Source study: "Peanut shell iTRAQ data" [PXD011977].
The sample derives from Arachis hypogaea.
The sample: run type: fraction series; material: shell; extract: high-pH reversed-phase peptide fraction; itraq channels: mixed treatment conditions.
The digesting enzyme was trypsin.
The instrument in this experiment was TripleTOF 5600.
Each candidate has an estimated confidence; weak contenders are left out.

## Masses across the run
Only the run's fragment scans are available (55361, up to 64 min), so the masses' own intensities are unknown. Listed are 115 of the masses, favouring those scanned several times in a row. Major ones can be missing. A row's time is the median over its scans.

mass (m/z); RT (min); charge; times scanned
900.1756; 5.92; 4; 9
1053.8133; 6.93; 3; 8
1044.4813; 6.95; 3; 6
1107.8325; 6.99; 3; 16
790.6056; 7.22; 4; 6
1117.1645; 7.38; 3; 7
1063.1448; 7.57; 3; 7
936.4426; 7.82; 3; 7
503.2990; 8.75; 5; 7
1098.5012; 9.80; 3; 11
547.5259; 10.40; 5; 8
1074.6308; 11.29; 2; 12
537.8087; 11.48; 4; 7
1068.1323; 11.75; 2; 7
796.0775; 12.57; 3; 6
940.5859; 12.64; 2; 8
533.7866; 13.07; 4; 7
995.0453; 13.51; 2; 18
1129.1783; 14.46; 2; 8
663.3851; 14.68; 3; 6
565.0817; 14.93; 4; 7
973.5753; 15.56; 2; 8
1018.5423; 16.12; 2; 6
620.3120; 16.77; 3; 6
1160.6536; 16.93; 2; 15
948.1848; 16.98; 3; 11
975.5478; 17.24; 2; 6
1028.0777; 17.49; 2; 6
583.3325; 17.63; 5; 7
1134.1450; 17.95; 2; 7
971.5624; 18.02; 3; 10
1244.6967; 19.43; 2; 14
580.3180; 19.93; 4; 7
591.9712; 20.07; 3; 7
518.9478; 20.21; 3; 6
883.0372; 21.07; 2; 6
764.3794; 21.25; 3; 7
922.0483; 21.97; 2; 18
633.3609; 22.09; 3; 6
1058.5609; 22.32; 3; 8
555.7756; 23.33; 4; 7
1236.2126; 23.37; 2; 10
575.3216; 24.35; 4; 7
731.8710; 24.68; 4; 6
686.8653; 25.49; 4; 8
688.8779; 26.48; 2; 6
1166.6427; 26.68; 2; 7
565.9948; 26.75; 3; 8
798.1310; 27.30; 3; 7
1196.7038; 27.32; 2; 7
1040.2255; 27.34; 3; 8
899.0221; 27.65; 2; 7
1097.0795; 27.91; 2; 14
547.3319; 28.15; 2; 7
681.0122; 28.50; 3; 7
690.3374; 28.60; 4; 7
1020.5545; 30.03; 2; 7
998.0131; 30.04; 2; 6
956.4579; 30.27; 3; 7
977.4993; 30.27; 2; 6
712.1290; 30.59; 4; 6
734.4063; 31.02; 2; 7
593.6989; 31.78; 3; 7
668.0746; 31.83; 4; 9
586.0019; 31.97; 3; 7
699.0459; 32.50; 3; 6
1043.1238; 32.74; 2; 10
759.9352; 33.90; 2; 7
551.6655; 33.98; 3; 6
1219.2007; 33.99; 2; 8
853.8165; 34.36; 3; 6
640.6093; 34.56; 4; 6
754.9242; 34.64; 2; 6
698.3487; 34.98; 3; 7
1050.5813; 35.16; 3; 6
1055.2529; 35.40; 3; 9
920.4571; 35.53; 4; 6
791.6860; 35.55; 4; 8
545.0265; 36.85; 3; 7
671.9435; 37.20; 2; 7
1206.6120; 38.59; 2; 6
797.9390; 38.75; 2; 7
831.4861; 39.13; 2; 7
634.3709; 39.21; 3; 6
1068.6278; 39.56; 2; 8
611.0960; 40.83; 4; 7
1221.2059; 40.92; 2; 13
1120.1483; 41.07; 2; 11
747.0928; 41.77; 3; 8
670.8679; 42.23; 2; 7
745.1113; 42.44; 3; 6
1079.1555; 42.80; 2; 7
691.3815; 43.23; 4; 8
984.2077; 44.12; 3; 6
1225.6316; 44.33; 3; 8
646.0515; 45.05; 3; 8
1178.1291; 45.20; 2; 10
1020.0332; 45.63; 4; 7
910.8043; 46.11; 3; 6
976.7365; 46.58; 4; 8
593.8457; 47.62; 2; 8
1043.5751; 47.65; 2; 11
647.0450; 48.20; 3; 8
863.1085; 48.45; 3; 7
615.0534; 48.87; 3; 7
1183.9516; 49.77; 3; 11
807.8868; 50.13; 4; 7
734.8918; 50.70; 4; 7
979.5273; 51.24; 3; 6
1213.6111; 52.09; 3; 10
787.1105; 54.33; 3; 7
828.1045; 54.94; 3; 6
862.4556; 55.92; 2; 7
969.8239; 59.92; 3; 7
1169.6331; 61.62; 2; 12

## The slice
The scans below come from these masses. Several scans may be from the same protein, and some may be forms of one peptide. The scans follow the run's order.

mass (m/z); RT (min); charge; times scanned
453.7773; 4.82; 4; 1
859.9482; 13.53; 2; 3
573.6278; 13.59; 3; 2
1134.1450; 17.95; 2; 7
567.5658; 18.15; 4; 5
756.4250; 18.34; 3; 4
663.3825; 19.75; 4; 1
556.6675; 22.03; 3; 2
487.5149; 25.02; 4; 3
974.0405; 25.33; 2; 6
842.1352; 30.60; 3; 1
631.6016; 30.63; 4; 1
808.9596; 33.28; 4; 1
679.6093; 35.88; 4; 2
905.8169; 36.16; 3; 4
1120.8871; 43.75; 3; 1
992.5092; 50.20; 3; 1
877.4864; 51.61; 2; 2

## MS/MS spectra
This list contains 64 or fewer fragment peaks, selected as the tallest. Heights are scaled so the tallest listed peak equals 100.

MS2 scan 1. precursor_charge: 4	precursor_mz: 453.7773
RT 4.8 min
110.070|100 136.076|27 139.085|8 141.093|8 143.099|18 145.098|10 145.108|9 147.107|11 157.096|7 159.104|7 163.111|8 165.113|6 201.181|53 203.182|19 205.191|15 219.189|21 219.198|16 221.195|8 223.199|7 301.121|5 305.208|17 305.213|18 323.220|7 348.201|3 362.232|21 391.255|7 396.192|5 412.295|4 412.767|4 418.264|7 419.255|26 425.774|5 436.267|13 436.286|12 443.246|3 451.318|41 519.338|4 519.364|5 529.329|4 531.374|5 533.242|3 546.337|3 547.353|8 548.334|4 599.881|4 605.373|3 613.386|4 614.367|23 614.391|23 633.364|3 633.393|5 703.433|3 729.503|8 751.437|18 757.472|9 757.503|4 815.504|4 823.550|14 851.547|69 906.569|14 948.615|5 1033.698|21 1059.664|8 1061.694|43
Peaks accounted for: 451.318 -> y1, 614.391 -> y2, 751.437 -> y3, 362.232 -> b1, 419.255 -> b2, 851.547 -> b3, 948.615 -> b4, 1061.694 -> b5, 599.881 -> b6^2, 391.255 -> a2, 823.550 -> a3, 1033.698 -> a5, 906.569 -> prec^2, 348.201 -> internal PLH, 110.070 -> imm H, 136.076 -> imm Y, 305.213 -> whole tag
Top candidate: [iTRAQ8plex]-GGK[iTRAQ8plex]PLHYK[iTRAQ8plex] (prob. 99%)

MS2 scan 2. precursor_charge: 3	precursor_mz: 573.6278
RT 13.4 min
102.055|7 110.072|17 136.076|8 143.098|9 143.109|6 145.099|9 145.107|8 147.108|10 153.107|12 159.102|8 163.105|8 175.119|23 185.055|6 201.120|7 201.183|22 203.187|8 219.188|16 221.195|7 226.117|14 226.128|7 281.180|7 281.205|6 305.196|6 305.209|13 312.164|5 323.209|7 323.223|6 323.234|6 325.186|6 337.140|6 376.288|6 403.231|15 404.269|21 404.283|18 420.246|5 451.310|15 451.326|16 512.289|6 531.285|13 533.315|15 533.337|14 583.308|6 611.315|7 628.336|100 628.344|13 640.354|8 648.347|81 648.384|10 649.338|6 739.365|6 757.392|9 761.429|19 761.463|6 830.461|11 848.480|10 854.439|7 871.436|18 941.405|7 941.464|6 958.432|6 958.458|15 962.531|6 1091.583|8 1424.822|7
Peaks accounted for: 175.119 -> y1, 403.231 -> y3, 531.285 -> y4, 628.344 -> y5, 757.392 -> y6, 871.436 -> y7, 958.458 -> y8, 404.283 -> b1, 533.315 -> b2, 648.347 -> b3, 761.429 -> b4, 848.480 -> b5, 611.315 -> y5-NH3, 739.365 -> y6-H2O, 830.461 -> b5-H2O, 376.288 -> a1, 325.186 -> internal PQV, 102.055 -> imm E
Top candidate: [iTRAQ8plex]-VEDLSNEPQVER (prob. 99%)

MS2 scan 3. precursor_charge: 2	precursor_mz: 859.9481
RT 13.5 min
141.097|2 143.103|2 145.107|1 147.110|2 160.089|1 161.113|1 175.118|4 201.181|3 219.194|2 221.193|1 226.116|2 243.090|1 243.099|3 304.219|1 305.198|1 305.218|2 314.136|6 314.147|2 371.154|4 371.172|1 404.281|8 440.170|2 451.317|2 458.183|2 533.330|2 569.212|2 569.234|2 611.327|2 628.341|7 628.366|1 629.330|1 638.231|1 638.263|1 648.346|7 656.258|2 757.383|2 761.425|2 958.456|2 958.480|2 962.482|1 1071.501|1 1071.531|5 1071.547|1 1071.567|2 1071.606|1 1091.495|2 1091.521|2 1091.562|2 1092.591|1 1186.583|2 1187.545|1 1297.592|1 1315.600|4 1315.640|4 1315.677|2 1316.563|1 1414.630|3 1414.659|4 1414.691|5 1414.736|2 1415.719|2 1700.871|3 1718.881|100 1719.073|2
Same neutral mass as scan 2, in a different charge state and at about the same time. The peaks in common include scan 2's b1, b3, b4, y1, y5, y6 and y8.
Peaks accounted for: 175.118 -> y1, 628.341 -> y5, 757.383 -> y6, 958.456 -> y8, 1071.547 -> y9, 1186.583 -> y10, 1315.600 -> y11, 404.281 -> b1, 533.330 -> b2, 648.346 -> b3, 761.425 -> b4, 1091.562 -> b7, 1415.719 -> b10, 1297.592 -> y11-H2O, 1718.881 -> prec
Top candidate: [iTRAQ8plex]-VEDLSNEPQVER (prob. 99%)

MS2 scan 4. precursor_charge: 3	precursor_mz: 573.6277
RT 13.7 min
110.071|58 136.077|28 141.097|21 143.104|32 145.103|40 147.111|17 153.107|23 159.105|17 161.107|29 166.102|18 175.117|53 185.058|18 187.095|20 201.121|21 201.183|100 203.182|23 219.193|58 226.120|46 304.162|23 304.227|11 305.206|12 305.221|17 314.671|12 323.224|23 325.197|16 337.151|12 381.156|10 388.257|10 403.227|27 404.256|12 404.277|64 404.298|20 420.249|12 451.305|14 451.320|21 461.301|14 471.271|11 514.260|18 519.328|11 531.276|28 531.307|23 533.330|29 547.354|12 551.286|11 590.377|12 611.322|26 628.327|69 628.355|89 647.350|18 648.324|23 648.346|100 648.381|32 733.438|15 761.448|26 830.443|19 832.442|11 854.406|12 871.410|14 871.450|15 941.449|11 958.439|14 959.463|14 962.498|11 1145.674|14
The same precursor as scan 2 and at about the same time. Shared peaks include that scan's b1, b3, y1, y3, y4 and y8.
Peaks accounted for: 175.117 -> y1, 304.162 -> y2, 403.227 -> y3, 531.276 -> y4, 628.327 -> y5, 314.671 -> y5^2, 871.410 -> y7, 958.439 -> y8, 404.277 -> b1, 648.346 -> b3, 962.498 -> b6, 514.260 -> y4-NH3, 854.406 -> y7-NH3, 830.443 -> b5-H2O
Top candidate: [iTRAQ8plex]-VEDLSNEPQVER (prob. 99%)

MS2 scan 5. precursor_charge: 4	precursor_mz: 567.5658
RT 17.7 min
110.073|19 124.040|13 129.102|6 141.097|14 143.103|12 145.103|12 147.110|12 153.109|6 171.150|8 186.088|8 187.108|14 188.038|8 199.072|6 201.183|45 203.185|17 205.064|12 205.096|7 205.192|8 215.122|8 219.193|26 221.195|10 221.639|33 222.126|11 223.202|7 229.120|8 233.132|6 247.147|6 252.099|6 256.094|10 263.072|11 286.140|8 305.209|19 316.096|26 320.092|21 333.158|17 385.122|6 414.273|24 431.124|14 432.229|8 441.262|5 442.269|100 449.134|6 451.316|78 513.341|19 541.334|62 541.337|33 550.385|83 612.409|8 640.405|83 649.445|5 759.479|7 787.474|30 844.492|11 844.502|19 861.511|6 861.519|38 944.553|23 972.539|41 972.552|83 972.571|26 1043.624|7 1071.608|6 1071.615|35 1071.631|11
Peaks accounted for: 451.316 -> y1, 550.385 -> y2, 442.269 -> b1, 221.639 -> b1^2, 541.337 -> b2, 640.405 -> b3, 787.474 -> b4, 844.502 -> b5, 972.552 -> b6, 1071.631 -> b7, 414.273 -> a1, 513.341 -> a2, 612.409 -> a3, 759.479 -> a4, 944.553 -> a6, 1043.624 -> a7, 186.088 -> internal GQ, 205.064 -> internal GM[Oxidation], 205.096 -> internal FG, 286.140 -> internal VEG, 320.092 -> internal GM[Oxidation]D, 449.134 -> internal EGM[Oxidation]D, 110.073 -> imm H, 305.209 -> whole tag
Top candidate: [iTRAQ8plex]-HVVFGQVVEGM[Oxidation]DVVK[iTRAQ8plex] (prob. 60%); else [iTRAQ8plex]-HVVFGQVIDGM[Oxidation]DVVK[iTRAQ8plex] (prob. 35%)
Another sequence also explains some of the peaks.

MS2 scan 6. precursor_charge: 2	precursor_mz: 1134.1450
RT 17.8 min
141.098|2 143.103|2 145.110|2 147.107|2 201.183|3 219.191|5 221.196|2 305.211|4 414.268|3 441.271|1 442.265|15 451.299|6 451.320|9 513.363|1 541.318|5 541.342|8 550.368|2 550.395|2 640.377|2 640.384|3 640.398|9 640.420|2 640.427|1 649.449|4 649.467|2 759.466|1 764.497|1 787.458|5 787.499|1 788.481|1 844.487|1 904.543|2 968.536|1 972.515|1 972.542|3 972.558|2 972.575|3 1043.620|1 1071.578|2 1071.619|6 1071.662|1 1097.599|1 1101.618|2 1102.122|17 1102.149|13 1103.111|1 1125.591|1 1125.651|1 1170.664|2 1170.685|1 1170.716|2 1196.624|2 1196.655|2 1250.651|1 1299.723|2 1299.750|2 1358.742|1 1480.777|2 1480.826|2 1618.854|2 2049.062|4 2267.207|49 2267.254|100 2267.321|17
Peaks accounted for: 451.320 -> y1, 550.395 -> y2, 649.449 -> y3, 968.536 -> y6, 1097.599 -> y7, 1196.655 -> y8, 1480.777 -> y11, 442.265 -> b1, 541.342 -> b2, 640.398 -> b3, 787.458 -> b4, 844.487 -> b5, 972.558 -> b6, 1071.619 -> b7, 1170.685 -> b8, 1299.723 -> b9, 414.268 -> a1, 1043.620 -> a7, 2267.254 -> prec, 305.211 -> whole tag
Top candidate: [iTRAQ8plex]-HVVFGQVVEGM[Oxidation]DVVK[iTRAQ8plex] (prob. 99%)

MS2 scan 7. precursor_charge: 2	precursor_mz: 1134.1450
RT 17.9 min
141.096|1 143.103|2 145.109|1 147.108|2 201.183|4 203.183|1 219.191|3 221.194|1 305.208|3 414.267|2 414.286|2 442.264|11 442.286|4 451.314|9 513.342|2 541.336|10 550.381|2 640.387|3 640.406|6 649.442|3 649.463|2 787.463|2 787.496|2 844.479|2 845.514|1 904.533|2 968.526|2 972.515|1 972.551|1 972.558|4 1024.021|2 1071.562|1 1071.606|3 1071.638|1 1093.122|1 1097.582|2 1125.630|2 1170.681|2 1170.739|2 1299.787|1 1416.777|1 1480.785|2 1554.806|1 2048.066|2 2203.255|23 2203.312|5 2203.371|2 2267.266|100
The same precursor as scan 6 and at about the same time. Recurring here: that scan's b6, b7, b8, y1, y3, y6, y7 and y11.
Peaks accounted for: 451.314 -> y1, 550.381 -> y2, 649.463 -> y3, 968.526 -> y6, 1097.582 -> y7, 1480.785 -> y11, 442.264 -> b1, 541.336 -> b2, 640.406 -> b3, 787.463 -> b4, 844.479 -> b5, 972.558 -> b6, 1071.638 -> b7, 1170.681 -> b8, 904.533 -> y6-CH4SO, 1554.806 -> b12-CH4SO, 414.267 -> a1, 513.342 -> a2, 1125.630 -> prec-NH3^2, 305.208 -> whole tag
Top candidate: [iTRAQ8plex]-HVVFGQVVEGM[Oxidation]DVVK[iTRAQ8plex] (prob. 99%)

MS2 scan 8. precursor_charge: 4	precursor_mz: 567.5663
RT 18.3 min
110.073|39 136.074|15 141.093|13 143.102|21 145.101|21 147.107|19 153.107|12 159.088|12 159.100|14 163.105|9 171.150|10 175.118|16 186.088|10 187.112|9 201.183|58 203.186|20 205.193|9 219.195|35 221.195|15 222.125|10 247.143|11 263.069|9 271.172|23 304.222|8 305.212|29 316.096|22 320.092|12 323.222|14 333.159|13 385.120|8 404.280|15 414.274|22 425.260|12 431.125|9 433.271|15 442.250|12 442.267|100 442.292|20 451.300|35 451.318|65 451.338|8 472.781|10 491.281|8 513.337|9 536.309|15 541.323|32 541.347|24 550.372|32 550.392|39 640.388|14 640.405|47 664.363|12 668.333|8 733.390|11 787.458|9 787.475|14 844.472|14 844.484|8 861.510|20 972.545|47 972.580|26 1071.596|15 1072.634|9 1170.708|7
The same neutral mass as scan 6, at another charge. Shared peaks include scan 6's b2, b3, b4, b5, b6, b8, y1 and y2.
Peaks accounted for: 451.318 -> y1, 550.392 -> y2, 442.267 -> b1, 541.347 -> b2, 271.172 -> b2^2, 640.405 -> b3, 787.475 -> b4, 844.484 -> b5, 972.545 -> b6, 536.309 -> b7^2, 1170.708 -> b8, 414.274 -> a1, 513.337 -> a2, 320.092 -> internal GM[Oxidation]D, 110.073 -> imm H, 305.212 -> whole tag
Top candidate: [iTRAQ8plex]-HVVFGQVVEGM[Oxidation]DVVK[iTRAQ8plex] (prob. 75%); else [iTRAQ8plex]-HVVFGQVIDGM[Oxidation]DVVK[iTRAQ8plex] (prob. 25%)
Another sequence also explains some of the peaks.

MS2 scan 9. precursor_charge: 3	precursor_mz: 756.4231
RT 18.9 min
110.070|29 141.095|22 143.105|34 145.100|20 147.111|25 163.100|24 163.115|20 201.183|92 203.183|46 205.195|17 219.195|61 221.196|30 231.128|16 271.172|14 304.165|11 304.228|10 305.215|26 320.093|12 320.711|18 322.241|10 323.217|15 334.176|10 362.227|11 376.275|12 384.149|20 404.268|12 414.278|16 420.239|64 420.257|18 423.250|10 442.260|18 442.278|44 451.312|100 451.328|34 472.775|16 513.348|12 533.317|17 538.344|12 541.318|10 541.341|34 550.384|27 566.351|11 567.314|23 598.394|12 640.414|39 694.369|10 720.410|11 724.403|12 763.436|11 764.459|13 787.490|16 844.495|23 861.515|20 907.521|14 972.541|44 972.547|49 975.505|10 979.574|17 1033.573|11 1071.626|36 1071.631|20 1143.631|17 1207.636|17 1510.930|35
Peaks accounted for: 451.312 -> y1, 550.384 -> y2, 442.278 -> b1, 541.341 -> b2, 271.172 -> b2^2, 640.414 -> b3, 320.711 -> b3^2, 787.490 -> b4, 844.495 -> b5, 972.547 -> b6, 1071.626 -> b7, 414.278 -> a1, 513.348 -> a2, 304.165 -> internal VFG, 320.093 -> internal DGM[Oxidation], 110.070 -> imm H, 305.215 -> whole tag
Top candidate: [iTRAQ8plex]-HVVFGQVIDGM[Oxidation]DVVK[iTRAQ8plex] (prob. 40%); else [iTRAQ8plex]-HVVFGQVVEGM[Oxidation]DVVK[iTRAQ8plex] (prob. 35%)
Another sequence also explains some of the peaks.

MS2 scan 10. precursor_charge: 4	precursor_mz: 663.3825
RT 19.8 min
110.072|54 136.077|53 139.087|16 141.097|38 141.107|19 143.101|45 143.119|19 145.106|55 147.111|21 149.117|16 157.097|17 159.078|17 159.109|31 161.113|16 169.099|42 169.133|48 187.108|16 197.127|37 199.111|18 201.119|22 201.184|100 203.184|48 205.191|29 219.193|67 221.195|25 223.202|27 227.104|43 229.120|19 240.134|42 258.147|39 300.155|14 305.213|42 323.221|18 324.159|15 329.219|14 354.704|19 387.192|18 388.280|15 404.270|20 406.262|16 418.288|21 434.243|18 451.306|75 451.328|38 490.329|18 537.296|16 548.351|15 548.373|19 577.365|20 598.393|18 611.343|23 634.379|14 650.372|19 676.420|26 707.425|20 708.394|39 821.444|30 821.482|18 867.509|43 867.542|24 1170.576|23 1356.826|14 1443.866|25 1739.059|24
Peaks accounted for: 598.393 -> y2, 867.509 -> y5, 1356.826 -> y7, 1443.866 -> y8, 1739.059 -> y11, 187.108 -> b2, 258.147 -> b3, 169.099 -> b2-H2O, 240.134 -> b3-H2O, 305.213 -> whole tag
Top candidate: VSAVEISPEPVVSGK[iTRAQ8plex]PATFK[iTRAQ8plex] (prob. 75%)

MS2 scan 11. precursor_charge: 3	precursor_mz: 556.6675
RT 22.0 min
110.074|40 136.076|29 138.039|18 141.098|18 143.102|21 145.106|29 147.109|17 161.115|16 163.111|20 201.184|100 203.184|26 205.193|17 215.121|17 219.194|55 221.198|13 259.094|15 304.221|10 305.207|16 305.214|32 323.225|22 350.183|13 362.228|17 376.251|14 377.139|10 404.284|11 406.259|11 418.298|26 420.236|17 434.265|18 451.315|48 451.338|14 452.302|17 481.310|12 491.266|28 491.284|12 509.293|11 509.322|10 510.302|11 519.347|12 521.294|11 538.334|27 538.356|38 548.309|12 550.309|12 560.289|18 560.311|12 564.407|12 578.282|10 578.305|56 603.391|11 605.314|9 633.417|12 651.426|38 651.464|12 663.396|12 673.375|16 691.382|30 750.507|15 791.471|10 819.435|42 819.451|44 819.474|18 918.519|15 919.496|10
Peaks accounted for: 451.315 -> y1, 538.356 -> y2, 651.426 -> y3, 750.507 -> y4, 362.228 -> b1, 491.284 -> b2, 578.305 -> b3, 691.382 -> b4, 819.451 -> b5, 918.519 -> b6, 633.417 -> y3-H2O, 560.289 -> b3-H2O, 673.375 -> b4-H2O, 550.309 -> a3, 663.396 -> a4
Top candidate: [iTRAQ8plex]-GESLQVVLSK[iTRAQ8plex] (prob. 99%)

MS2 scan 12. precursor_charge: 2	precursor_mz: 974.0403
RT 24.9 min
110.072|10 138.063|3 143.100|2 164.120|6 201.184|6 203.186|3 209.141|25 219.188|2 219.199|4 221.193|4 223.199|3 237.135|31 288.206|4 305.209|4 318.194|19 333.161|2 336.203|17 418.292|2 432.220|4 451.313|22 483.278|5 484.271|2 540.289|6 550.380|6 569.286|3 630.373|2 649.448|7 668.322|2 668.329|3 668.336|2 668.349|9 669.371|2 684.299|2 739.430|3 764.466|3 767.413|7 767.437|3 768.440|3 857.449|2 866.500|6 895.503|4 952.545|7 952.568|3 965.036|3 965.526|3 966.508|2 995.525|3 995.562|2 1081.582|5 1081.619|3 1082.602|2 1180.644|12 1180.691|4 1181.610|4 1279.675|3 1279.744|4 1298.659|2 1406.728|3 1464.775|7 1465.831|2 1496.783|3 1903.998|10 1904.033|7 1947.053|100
Against scan 7, the neutral mass is about 320.21 Da lighter. The peaks in common include scan 7's y1, y2 and y3.
Peaks accounted for: 451.313 -> y1, 550.380 -> y2, 649.448 -> y3, 952.545 -> y6, 1081.582 -> y7, 1180.644 -> y8, 1279.744 -> y9, 1464.775 -> y11, 237.135 -> b2, 336.203 -> b3, 483.278 -> b4, 540.289 -> b5, 668.349 -> b6, 767.413 -> b7, 866.500 -> b8, 995.525 -> b9, 1496.783 -> b14, 318.194 -> b3-H2O, 209.141 -> a2, 965.036 -> prec-H2O^2, 965.526 -> prec-NH3^2, 1947.053 -> prec, 432.220 -> internal VFGQ, 110.072 -> imm H, 305.209 -> whole tag
Top candidate: HVVFGQVVEGMDVVK[iTRAQ8plex] (prob. 99%)

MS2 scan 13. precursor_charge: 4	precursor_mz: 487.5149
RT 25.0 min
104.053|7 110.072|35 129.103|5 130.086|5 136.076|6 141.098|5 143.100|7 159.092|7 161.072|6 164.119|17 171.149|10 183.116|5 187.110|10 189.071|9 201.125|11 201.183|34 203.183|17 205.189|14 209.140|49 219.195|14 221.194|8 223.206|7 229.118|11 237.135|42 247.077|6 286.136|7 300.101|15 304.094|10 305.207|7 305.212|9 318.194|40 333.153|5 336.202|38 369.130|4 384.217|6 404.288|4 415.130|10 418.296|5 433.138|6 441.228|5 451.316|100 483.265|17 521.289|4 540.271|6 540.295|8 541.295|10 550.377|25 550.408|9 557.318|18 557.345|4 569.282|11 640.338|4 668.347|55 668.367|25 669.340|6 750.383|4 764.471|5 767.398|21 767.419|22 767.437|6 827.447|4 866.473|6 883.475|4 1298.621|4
The same neutral mass as scan 12, in a different charge state and at about the same time. The peaks in common include that scan's b2, b3, b5, b6, b7, y1 and y2.
Peaks accounted for: 451.316 -> y1, 550.377 -> y2, 764.471 -> y4, 541.295 -> y7^2, 237.135 -> b2, 336.202 -> b3, 483.265 -> b4, 540.295 -> b5, 668.347 -> b6, 767.419 -> b7, 384.217 -> b7^2, 866.473 -> b8, 1298.621 -> b12, 318.194 -> b3-H2O, 750.383 -> b7-NH3, 209.140 -> a2, 201.125 -> internal VE-CO, 229.118 -> internal VE, 304.094 -> internal GMD, 333.153 -> internal FGQ, 433.138 -> internal EGMD, 104.053 -> imm M, 110.072 -> imm H, 305.212 -> whole tag
Top candidate: HVVFGQVVEGMDVVK[iTRAQ8plex] (prob. 99%)

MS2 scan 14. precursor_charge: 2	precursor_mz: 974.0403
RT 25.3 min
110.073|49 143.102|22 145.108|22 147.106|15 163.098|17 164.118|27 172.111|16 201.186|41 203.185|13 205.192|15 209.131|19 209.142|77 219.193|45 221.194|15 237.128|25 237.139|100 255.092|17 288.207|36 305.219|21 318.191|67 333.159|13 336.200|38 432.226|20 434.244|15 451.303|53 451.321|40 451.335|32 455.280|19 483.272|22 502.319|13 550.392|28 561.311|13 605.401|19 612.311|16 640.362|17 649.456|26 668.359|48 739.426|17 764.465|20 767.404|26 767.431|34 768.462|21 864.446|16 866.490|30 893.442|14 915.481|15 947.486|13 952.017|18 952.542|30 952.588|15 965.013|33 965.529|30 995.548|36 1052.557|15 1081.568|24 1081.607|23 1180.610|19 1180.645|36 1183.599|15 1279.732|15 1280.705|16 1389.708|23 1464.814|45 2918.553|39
The same precursor as scan 12 and at about the same time. The peaks in common include scan 12's b8, y1, y2, y3, y6, y7, y8 and y9.
Peaks accounted for: 451.321 -> y1, 550.392 -> y2, 649.456 -> y3, 952.542 -> y6, 1081.568 -> y7, 1180.645 -> y8, 1279.732 -> y9, 640.362 -> y9^2, 1464.814 -> y11, 237.139 -> b2, 336.200 -> b3, 483.272 -> b4, 668.359 -> b6, 767.431 -> b7, 866.490 -> b8, 995.548 -> b9, 1052.557 -> b10, 1183.599 -> b11, 318.191 -> b3-H2O, 209.142 -> a2, 455.280 -> a4, 739.426 -> a7, 965.013 -> prec-H2O^2, 965.529 -> prec-NH3^2, 333.159 -> internal FGQ, 432.226 -> internal VFGQ, 110.073 -> imm H
Top candidate: HVVFGQVVEGMDVVK[iTRAQ8plex] (prob. 99%)

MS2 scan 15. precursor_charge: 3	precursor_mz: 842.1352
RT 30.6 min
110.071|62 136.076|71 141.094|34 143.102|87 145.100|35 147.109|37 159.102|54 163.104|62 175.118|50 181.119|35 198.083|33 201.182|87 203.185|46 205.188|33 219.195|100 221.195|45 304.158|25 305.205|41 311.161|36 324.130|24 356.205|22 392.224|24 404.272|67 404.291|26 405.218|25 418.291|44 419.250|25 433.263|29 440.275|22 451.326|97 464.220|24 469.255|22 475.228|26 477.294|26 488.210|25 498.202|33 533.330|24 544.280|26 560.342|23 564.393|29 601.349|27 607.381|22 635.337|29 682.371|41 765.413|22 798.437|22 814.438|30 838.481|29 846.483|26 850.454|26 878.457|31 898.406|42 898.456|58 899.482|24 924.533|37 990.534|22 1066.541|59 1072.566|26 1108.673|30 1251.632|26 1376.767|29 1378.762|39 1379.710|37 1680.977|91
Peaks accounted for: 451.326 -> y1, 564.393 -> y2, 419.250 -> y5^2, 924.533 -> y6, 1108.673 -> y8, 682.371 -> b3, 898.456 -> b5, 1066.541 -> b7, 765.413 -> b4-H2O, 110.071 -> imm H, 136.076 -> imm Y
Top candidate: [iTRAQ8plex]-VYDTDPAVLHALSGTDIK[iTRAQ8plex] via the M+1 peak (prob. 80%)

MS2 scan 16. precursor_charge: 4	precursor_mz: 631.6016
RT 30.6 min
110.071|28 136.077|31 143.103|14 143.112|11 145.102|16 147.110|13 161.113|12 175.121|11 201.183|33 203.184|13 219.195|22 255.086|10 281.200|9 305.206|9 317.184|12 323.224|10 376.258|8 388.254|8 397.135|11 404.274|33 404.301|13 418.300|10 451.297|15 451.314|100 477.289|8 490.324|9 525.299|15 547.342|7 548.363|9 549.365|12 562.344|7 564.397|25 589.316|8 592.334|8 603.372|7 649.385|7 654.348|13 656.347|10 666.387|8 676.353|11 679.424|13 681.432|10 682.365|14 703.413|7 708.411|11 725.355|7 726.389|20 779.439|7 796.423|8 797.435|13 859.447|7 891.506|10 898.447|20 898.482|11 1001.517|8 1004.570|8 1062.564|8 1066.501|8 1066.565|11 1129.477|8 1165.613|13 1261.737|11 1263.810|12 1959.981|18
Peaks accounted for: 451.314 -> y1, 564.397 -> y2, 679.424 -> y3, 404.274 -> b1, 682.365 -> b3, 898.447 -> b5, 1959.981 -> b16, 110.071 -> imm H, 136.077 -> imm Y
Top candidate: [iTRAQ8plex]-VYDTDPAVLHALSGTDIK[iTRAQ8plex] (prob. 90%)

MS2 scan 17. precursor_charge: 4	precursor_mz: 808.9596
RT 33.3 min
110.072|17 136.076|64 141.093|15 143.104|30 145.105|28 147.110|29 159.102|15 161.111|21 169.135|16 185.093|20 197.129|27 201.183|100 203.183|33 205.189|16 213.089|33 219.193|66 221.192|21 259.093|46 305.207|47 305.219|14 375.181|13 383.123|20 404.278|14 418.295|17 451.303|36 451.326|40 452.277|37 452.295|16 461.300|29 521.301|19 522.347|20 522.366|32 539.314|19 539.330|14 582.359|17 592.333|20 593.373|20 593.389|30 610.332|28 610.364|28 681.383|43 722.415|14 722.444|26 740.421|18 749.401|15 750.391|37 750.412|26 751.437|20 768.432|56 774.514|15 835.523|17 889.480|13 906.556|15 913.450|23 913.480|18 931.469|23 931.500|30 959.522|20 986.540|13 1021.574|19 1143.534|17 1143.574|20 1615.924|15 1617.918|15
Peaks accounted for: 451.326 -> y1, 522.347 -> y2, 593.389 -> y3, 722.444 -> y4, 835.523 -> y5, 906.556 -> y6, 1021.574 -> y7, 610.364 -> y9^2, 452.277 -> b1, 539.314 -> b2, 681.383 -> b4, 768.432 -> b5, 931.469 -> b6, 1143.574 -> b8, 521.301 -> b2-H2O, 592.333 -> b3-H2O, 750.412 -> b5-H2O, 913.480 -> b6-H2O, 582.359 -> a3, 740.421 -> a5, 136.076 -> imm Y
Top candidate: [iTRAQ8plex]-FSAASYPDLEVK[iTRAQ8plex]PVVN[Deamidated]ALEAAK[iTRAQ8plex] (prob. 80%); else [iTRAQ8plex]-FSAASYPDLEVK[iTRAQ8plex]PVVNALEAAK[iTRAQ8plex] via the M+1 peak (prob. 15%)
The 1 Da shift has two readings: isotope or deamidation.

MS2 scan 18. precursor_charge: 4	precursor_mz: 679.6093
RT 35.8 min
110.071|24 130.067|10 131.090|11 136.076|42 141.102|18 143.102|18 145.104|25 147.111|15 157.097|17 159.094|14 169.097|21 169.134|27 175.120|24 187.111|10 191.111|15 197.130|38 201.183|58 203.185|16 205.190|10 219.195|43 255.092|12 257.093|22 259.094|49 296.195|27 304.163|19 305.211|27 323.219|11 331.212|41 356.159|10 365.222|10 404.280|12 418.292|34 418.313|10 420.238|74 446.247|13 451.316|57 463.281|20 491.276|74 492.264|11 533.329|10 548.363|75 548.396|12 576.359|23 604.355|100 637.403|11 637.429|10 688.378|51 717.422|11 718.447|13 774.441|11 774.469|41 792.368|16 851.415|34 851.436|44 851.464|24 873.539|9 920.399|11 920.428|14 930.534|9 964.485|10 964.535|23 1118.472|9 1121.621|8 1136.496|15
Peaks accounted for: 175.120 -> y1, 331.212 -> y3, 792.368 -> y7, 920.428 -> y9, 1136.496 -> y11, 420.238 -> b1, 491.276 -> b2, 604.355 -> b3, 774.469 -> b5, 873.539 -> b6, 1118.472 -> y11-H2O, 463.281 -> a2, 576.359 -> a3, 296.195 -> internal PVV, 305.211 -> whole tag
Top candidate: [iTRAQ8plex]-DAILGVGSPAPVVVSEGANTMDVGR (prob. 90%)

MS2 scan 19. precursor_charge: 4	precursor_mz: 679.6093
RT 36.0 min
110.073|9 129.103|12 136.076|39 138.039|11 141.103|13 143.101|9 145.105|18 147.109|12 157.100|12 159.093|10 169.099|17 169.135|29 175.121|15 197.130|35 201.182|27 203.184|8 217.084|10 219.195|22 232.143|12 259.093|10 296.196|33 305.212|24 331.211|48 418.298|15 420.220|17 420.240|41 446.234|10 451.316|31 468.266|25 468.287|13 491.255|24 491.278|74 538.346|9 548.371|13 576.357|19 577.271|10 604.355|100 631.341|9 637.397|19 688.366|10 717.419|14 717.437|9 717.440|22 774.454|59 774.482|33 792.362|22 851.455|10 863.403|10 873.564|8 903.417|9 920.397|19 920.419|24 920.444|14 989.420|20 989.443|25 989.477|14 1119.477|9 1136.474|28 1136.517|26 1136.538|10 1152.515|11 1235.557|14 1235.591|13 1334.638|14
Same precursor as scan 18 and at about the same time. The peaks in common include that scan's b2, b3, b5, y1, y3, y7, y9 and y11.
Peaks accounted for: 175.121 -> y1, 232.143 -> y2, 331.211 -> y3, 446.234 -> y4, 577.271 -> y5, 792.362 -> y7, 863.403 -> y8, 920.419 -> y9, 1136.517 -> y11, 1235.557 -> y12, 1334.638 -> y13, 420.240 -> b1, 491.278 -> b2, 604.355 -> b3, 717.440 -> b4, 774.454 -> b5, 1119.477 -> y11-NH3, 576.357 -> a3, 169.135 -> internal PV-CO, 197.130 -> internal PV, 296.196 -> internal PVV, 305.212 -> whole tag
Top candidate: [iTRAQ8plex]-DAILGVGSPAPVVVSEGANTMDVGR (prob. 99%)

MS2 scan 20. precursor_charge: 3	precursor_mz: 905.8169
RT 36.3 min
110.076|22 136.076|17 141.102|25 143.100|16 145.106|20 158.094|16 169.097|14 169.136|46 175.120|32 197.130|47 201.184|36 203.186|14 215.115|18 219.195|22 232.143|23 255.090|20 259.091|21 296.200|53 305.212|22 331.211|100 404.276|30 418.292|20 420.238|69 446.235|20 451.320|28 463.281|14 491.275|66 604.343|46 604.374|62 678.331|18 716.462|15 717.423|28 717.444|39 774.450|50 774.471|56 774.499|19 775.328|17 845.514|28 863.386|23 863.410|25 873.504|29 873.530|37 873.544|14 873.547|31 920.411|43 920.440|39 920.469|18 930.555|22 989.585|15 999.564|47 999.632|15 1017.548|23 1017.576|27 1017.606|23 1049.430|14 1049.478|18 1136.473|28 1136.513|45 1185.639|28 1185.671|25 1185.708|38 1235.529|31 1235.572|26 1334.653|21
The same neutral mass as scan 18, in a different charge state. Recurring here: that scan's b1, b2, b5, b6, y1, y3, y9 and y11.
Peaks accounted for: 175.120 -> y1, 232.143 -> y2, 331.211 -> y3, 446.235 -> y4, 678.331 -> y6, 863.410 -> y8, 920.440 -> y9, 1049.478 -> y10, 1136.513 -> y11, 1235.572 -> y12, 1334.653 -> y13, 420.238 -> b1, 491.275 -> b2, 717.444 -> b4, 774.471 -> b5, 873.530 -> b6, 930.555 -> b7, 1017.576 -> b8, 1185.671 -> b10, 158.094 -> y1-NH3, 215.115 -> y2-NH3, 775.328 -> y7-NH3, 999.564 -> b8-H2O, 463.281 -> a2, 141.102 -> internal PA-CO, 169.097 -> internal PA, 197.130 -> internal PV, 296.200 -> internal PVV, 305.212 -> whole tag
Top candidate: [iTRAQ8plex]-DAILGVGSPAPVVVSEGANTMDVGR (prob. 99%)

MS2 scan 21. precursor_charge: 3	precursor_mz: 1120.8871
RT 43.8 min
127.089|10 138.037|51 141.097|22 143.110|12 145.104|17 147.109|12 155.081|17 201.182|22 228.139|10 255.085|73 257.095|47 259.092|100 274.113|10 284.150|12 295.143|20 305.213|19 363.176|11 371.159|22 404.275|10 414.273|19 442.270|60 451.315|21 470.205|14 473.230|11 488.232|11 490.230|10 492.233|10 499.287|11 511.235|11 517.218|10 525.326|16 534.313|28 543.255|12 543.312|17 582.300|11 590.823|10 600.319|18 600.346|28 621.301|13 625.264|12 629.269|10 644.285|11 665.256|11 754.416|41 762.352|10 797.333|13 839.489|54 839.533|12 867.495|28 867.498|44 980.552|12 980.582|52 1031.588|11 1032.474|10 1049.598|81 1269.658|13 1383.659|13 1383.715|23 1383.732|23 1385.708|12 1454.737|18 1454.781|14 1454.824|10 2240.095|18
Peaks accounted for: 451.315 -> y1, 442.270 -> b1, 543.312 -> b2, 600.346 -> b3, 754.416 -> b5, 867.498 -> b6, 980.582 -> b7, 534.313 -> b8^2, 1383.732 -> b11, 1454.781 -> b12, 1049.598 -> b8-H2O, 590.823 -> b9-H2O^2, 414.273 -> a1, 305.213 -> whole tag
Top candidate: [iTRAQ8plex]-HTGPGILSMANAGPGTN[Deamidated]GSQFFIC[Carbamidomethyl]TSK[iTRAQ8plex] via the M+1 peak (prob. 55%); else [iTRAQ8plex]-HTGPGILSMANAGPGTN[Deamidated]GSQ[Deamidated]FFIC[Carbamidomethyl]TSK[iTRAQ8plex] (prob. 15%)
The 1 Da shift has two readings: isotope or deamidation.

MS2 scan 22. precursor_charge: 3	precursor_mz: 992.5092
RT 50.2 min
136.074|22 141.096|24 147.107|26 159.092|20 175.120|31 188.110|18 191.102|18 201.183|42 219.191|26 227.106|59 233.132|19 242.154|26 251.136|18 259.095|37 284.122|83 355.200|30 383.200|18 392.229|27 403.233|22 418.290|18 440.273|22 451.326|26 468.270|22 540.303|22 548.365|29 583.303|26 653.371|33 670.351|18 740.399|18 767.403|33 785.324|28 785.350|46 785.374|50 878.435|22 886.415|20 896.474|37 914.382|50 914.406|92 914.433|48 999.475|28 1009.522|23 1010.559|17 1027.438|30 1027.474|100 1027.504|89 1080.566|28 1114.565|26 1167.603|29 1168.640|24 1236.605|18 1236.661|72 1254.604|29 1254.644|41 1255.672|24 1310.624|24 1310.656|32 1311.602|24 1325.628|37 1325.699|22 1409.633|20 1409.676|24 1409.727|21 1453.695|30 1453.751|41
Peaks accounted for: 175.120 -> y1, 403.233 -> y3, 653.371 -> y5, 767.403 -> y6, 896.474 -> y7, 1080.566 -> y9, 1167.603 -> y10, 1254.644 -> y11, 1325.699 -> y12, 1453.751 -> y13, 1254.604 -> y23^2, 468.270 -> b1, 583.303 -> b2, 785.374 -> b4, 914.406 -> b5, 1027.474 -> b6, 1310.624 -> b9, 1409.676 -> b10, 878.435 -> y7-H2O, 440.273 -> a1, 886.415 -> a5, 284.122 -> internal PEG, 136.074 -> imm Y
Top candidate: [iTRAQ8plex]-YDSDELPEGVIQASSALENLHLDR (prob. 99%)

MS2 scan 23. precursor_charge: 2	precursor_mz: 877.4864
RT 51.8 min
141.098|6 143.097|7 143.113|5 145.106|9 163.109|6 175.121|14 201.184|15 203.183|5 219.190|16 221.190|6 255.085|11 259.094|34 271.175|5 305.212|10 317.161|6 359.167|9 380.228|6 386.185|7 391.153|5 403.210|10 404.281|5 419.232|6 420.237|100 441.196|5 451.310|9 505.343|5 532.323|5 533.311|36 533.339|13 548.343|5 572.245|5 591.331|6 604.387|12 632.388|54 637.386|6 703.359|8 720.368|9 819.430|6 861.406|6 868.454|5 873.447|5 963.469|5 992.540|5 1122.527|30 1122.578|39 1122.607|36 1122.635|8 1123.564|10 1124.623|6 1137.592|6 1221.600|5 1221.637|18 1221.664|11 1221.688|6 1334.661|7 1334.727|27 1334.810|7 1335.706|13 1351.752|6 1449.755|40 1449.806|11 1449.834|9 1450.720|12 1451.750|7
Peaks accounted for: 175.121 -> y1, 403.210 -> y3, 1122.578 -> y9, 1221.637 -> y10, 1334.727 -> y11, 420.237 -> b1, 632.388 -> b3, 1351.752 -> b9, 386.185 -> y3-NH3, 604.387 -> a3, 359.167 -> internal PFN, 720.368 -> internal PFNFLT, 305.212 -> whole tag
Top candidate: [iTRAQ8plex]-DIVPFNFLTPMR (prob. 90%)

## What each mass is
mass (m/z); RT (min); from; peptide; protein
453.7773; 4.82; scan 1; [iTRAQ8plex]-GGK[iTRAQ8plex]PLHYK[iTRAQ8plex]; a variant or close relative of CYC
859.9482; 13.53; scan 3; [iTRAQ8plex]-VEDLSNEPQVER; ACT domain-containing protein (A0A445DN93)
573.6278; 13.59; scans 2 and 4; [iTRAQ8plex]-VEDLSNEPQVER; ACT domain-containing protein (A0A445DN93)
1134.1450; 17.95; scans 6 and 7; [iTRAQ8plex]-HVVFGQVVEGM[Oxidation]DVVK[iTRAQ8plex]; a variant or close relative of CYC
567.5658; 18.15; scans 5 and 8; [iTRAQ8plex]-HVVFGQVVEGM[Oxidation]DVVK[iTRAQ8plex] (uncertain); a variant or close relative of CYC, if the peptide is right
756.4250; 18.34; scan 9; [iTRAQ8plex]-HVVFGQVIDGM[Oxidation]DVVK[iTRAQ8plex] (only a guess); -
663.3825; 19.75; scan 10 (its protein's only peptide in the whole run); VSAVEISPEPVVSGK[iTRAQ8plex]PATFK[iTRAQ8plex] (uncertain); MD-2-related lipid-recognition domain-containing protein (A0A445A645), if the peptide is right (rests on one peptide)
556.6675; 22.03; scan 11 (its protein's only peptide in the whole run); [iTRAQ8plex]-GESLQVVLSK[iTRAQ8plex]; Mg-protoporphyrin IX chelatase (A0A445BBT0) (rests on one peptide)
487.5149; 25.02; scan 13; HVVFGQVVEGMDVVK[iTRAQ8plex]; a variant or close relative of CYC
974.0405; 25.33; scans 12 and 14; HVVFGQVVEGMDVVK[iTRAQ8plex]; a variant or close relative of CYC
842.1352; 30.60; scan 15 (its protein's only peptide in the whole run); [iTRAQ8plex]-VYDTDPAVLHALSGTDIK[iTRAQ8plex] via the M+1 peak (uncertain); glucan endo-1,3-beta-D-glucosidase (A0A444YE24), if the peptide is right (rests on one peptide)
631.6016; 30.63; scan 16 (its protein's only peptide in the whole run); [iTRAQ8plex]-VYDTDPAVLHALSGTDIK[iTRAQ8plex]; glucan endo-1,3-beta-D-glucosidase (A0A444YE24) (rests on one peptide)
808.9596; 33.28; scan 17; [iTRAQ8plex]-FSAASYPDLEVK[iTRAQ8plex]PVVN[Deamidated]ALEAAK[iTRAQ8plex] (uncertain); ACT domain-containing protein (A0A445DN93)
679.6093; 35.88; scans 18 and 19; [iTRAQ8plex]-DAILGVGSPAPVVVSEGANTMDVGR; 2-hydroxyacyl-CoA lyase (A0A445D4C8)
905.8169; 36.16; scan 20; [iTRAQ8plex]-DAILGVGSPAPVVVSEGANTMDVGR; 2-hydroxyacyl-CoA lyase (A0A445D4C8)
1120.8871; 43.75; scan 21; [iTRAQ8plex]-HTGPGILSMANAGPGTN[Deamidated]GSQFFIC[Carbamidomethyl]TSK[iTRAQ8plex] via the M+1 peak (uncertain); CYC, if the peptide is right
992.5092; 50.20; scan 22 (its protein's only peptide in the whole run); [iTRAQ8plex]-YDSDELPEGVIQASSALENLHLDR; Uncharacterized protein (A0A445BDV2) (rests on one peptide)
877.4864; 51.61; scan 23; [iTRAQ8plex]-DIVPFNFLTPMR; 2-hydroxyacyl-CoA lyase (A0A445D4C8)

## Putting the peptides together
- Scans 1, 6, 7, 12, 13 and 14: 2 peptides of Peptidyl-prolyl cis-trans isomerase (CYC, G9HPX8) or of its close relatives. Scans 5, 8 and 21 may belong here too.
- Scans 2, 3, 4 and 17: 2 peptides of ACT domain-containing protein (Ahy_A03g010705, A0A445DN93). These scans cover residues 168-179 and 263-284 of its 502 residues.
- Scans 18, 19, 20 and 23: 2 peptides of 2-hydroxyacyl-CoA lyase (Ahy_A05g023571, A0A445D4C8). These scans cover residues 371-382 and 386-410 of its 570 residues.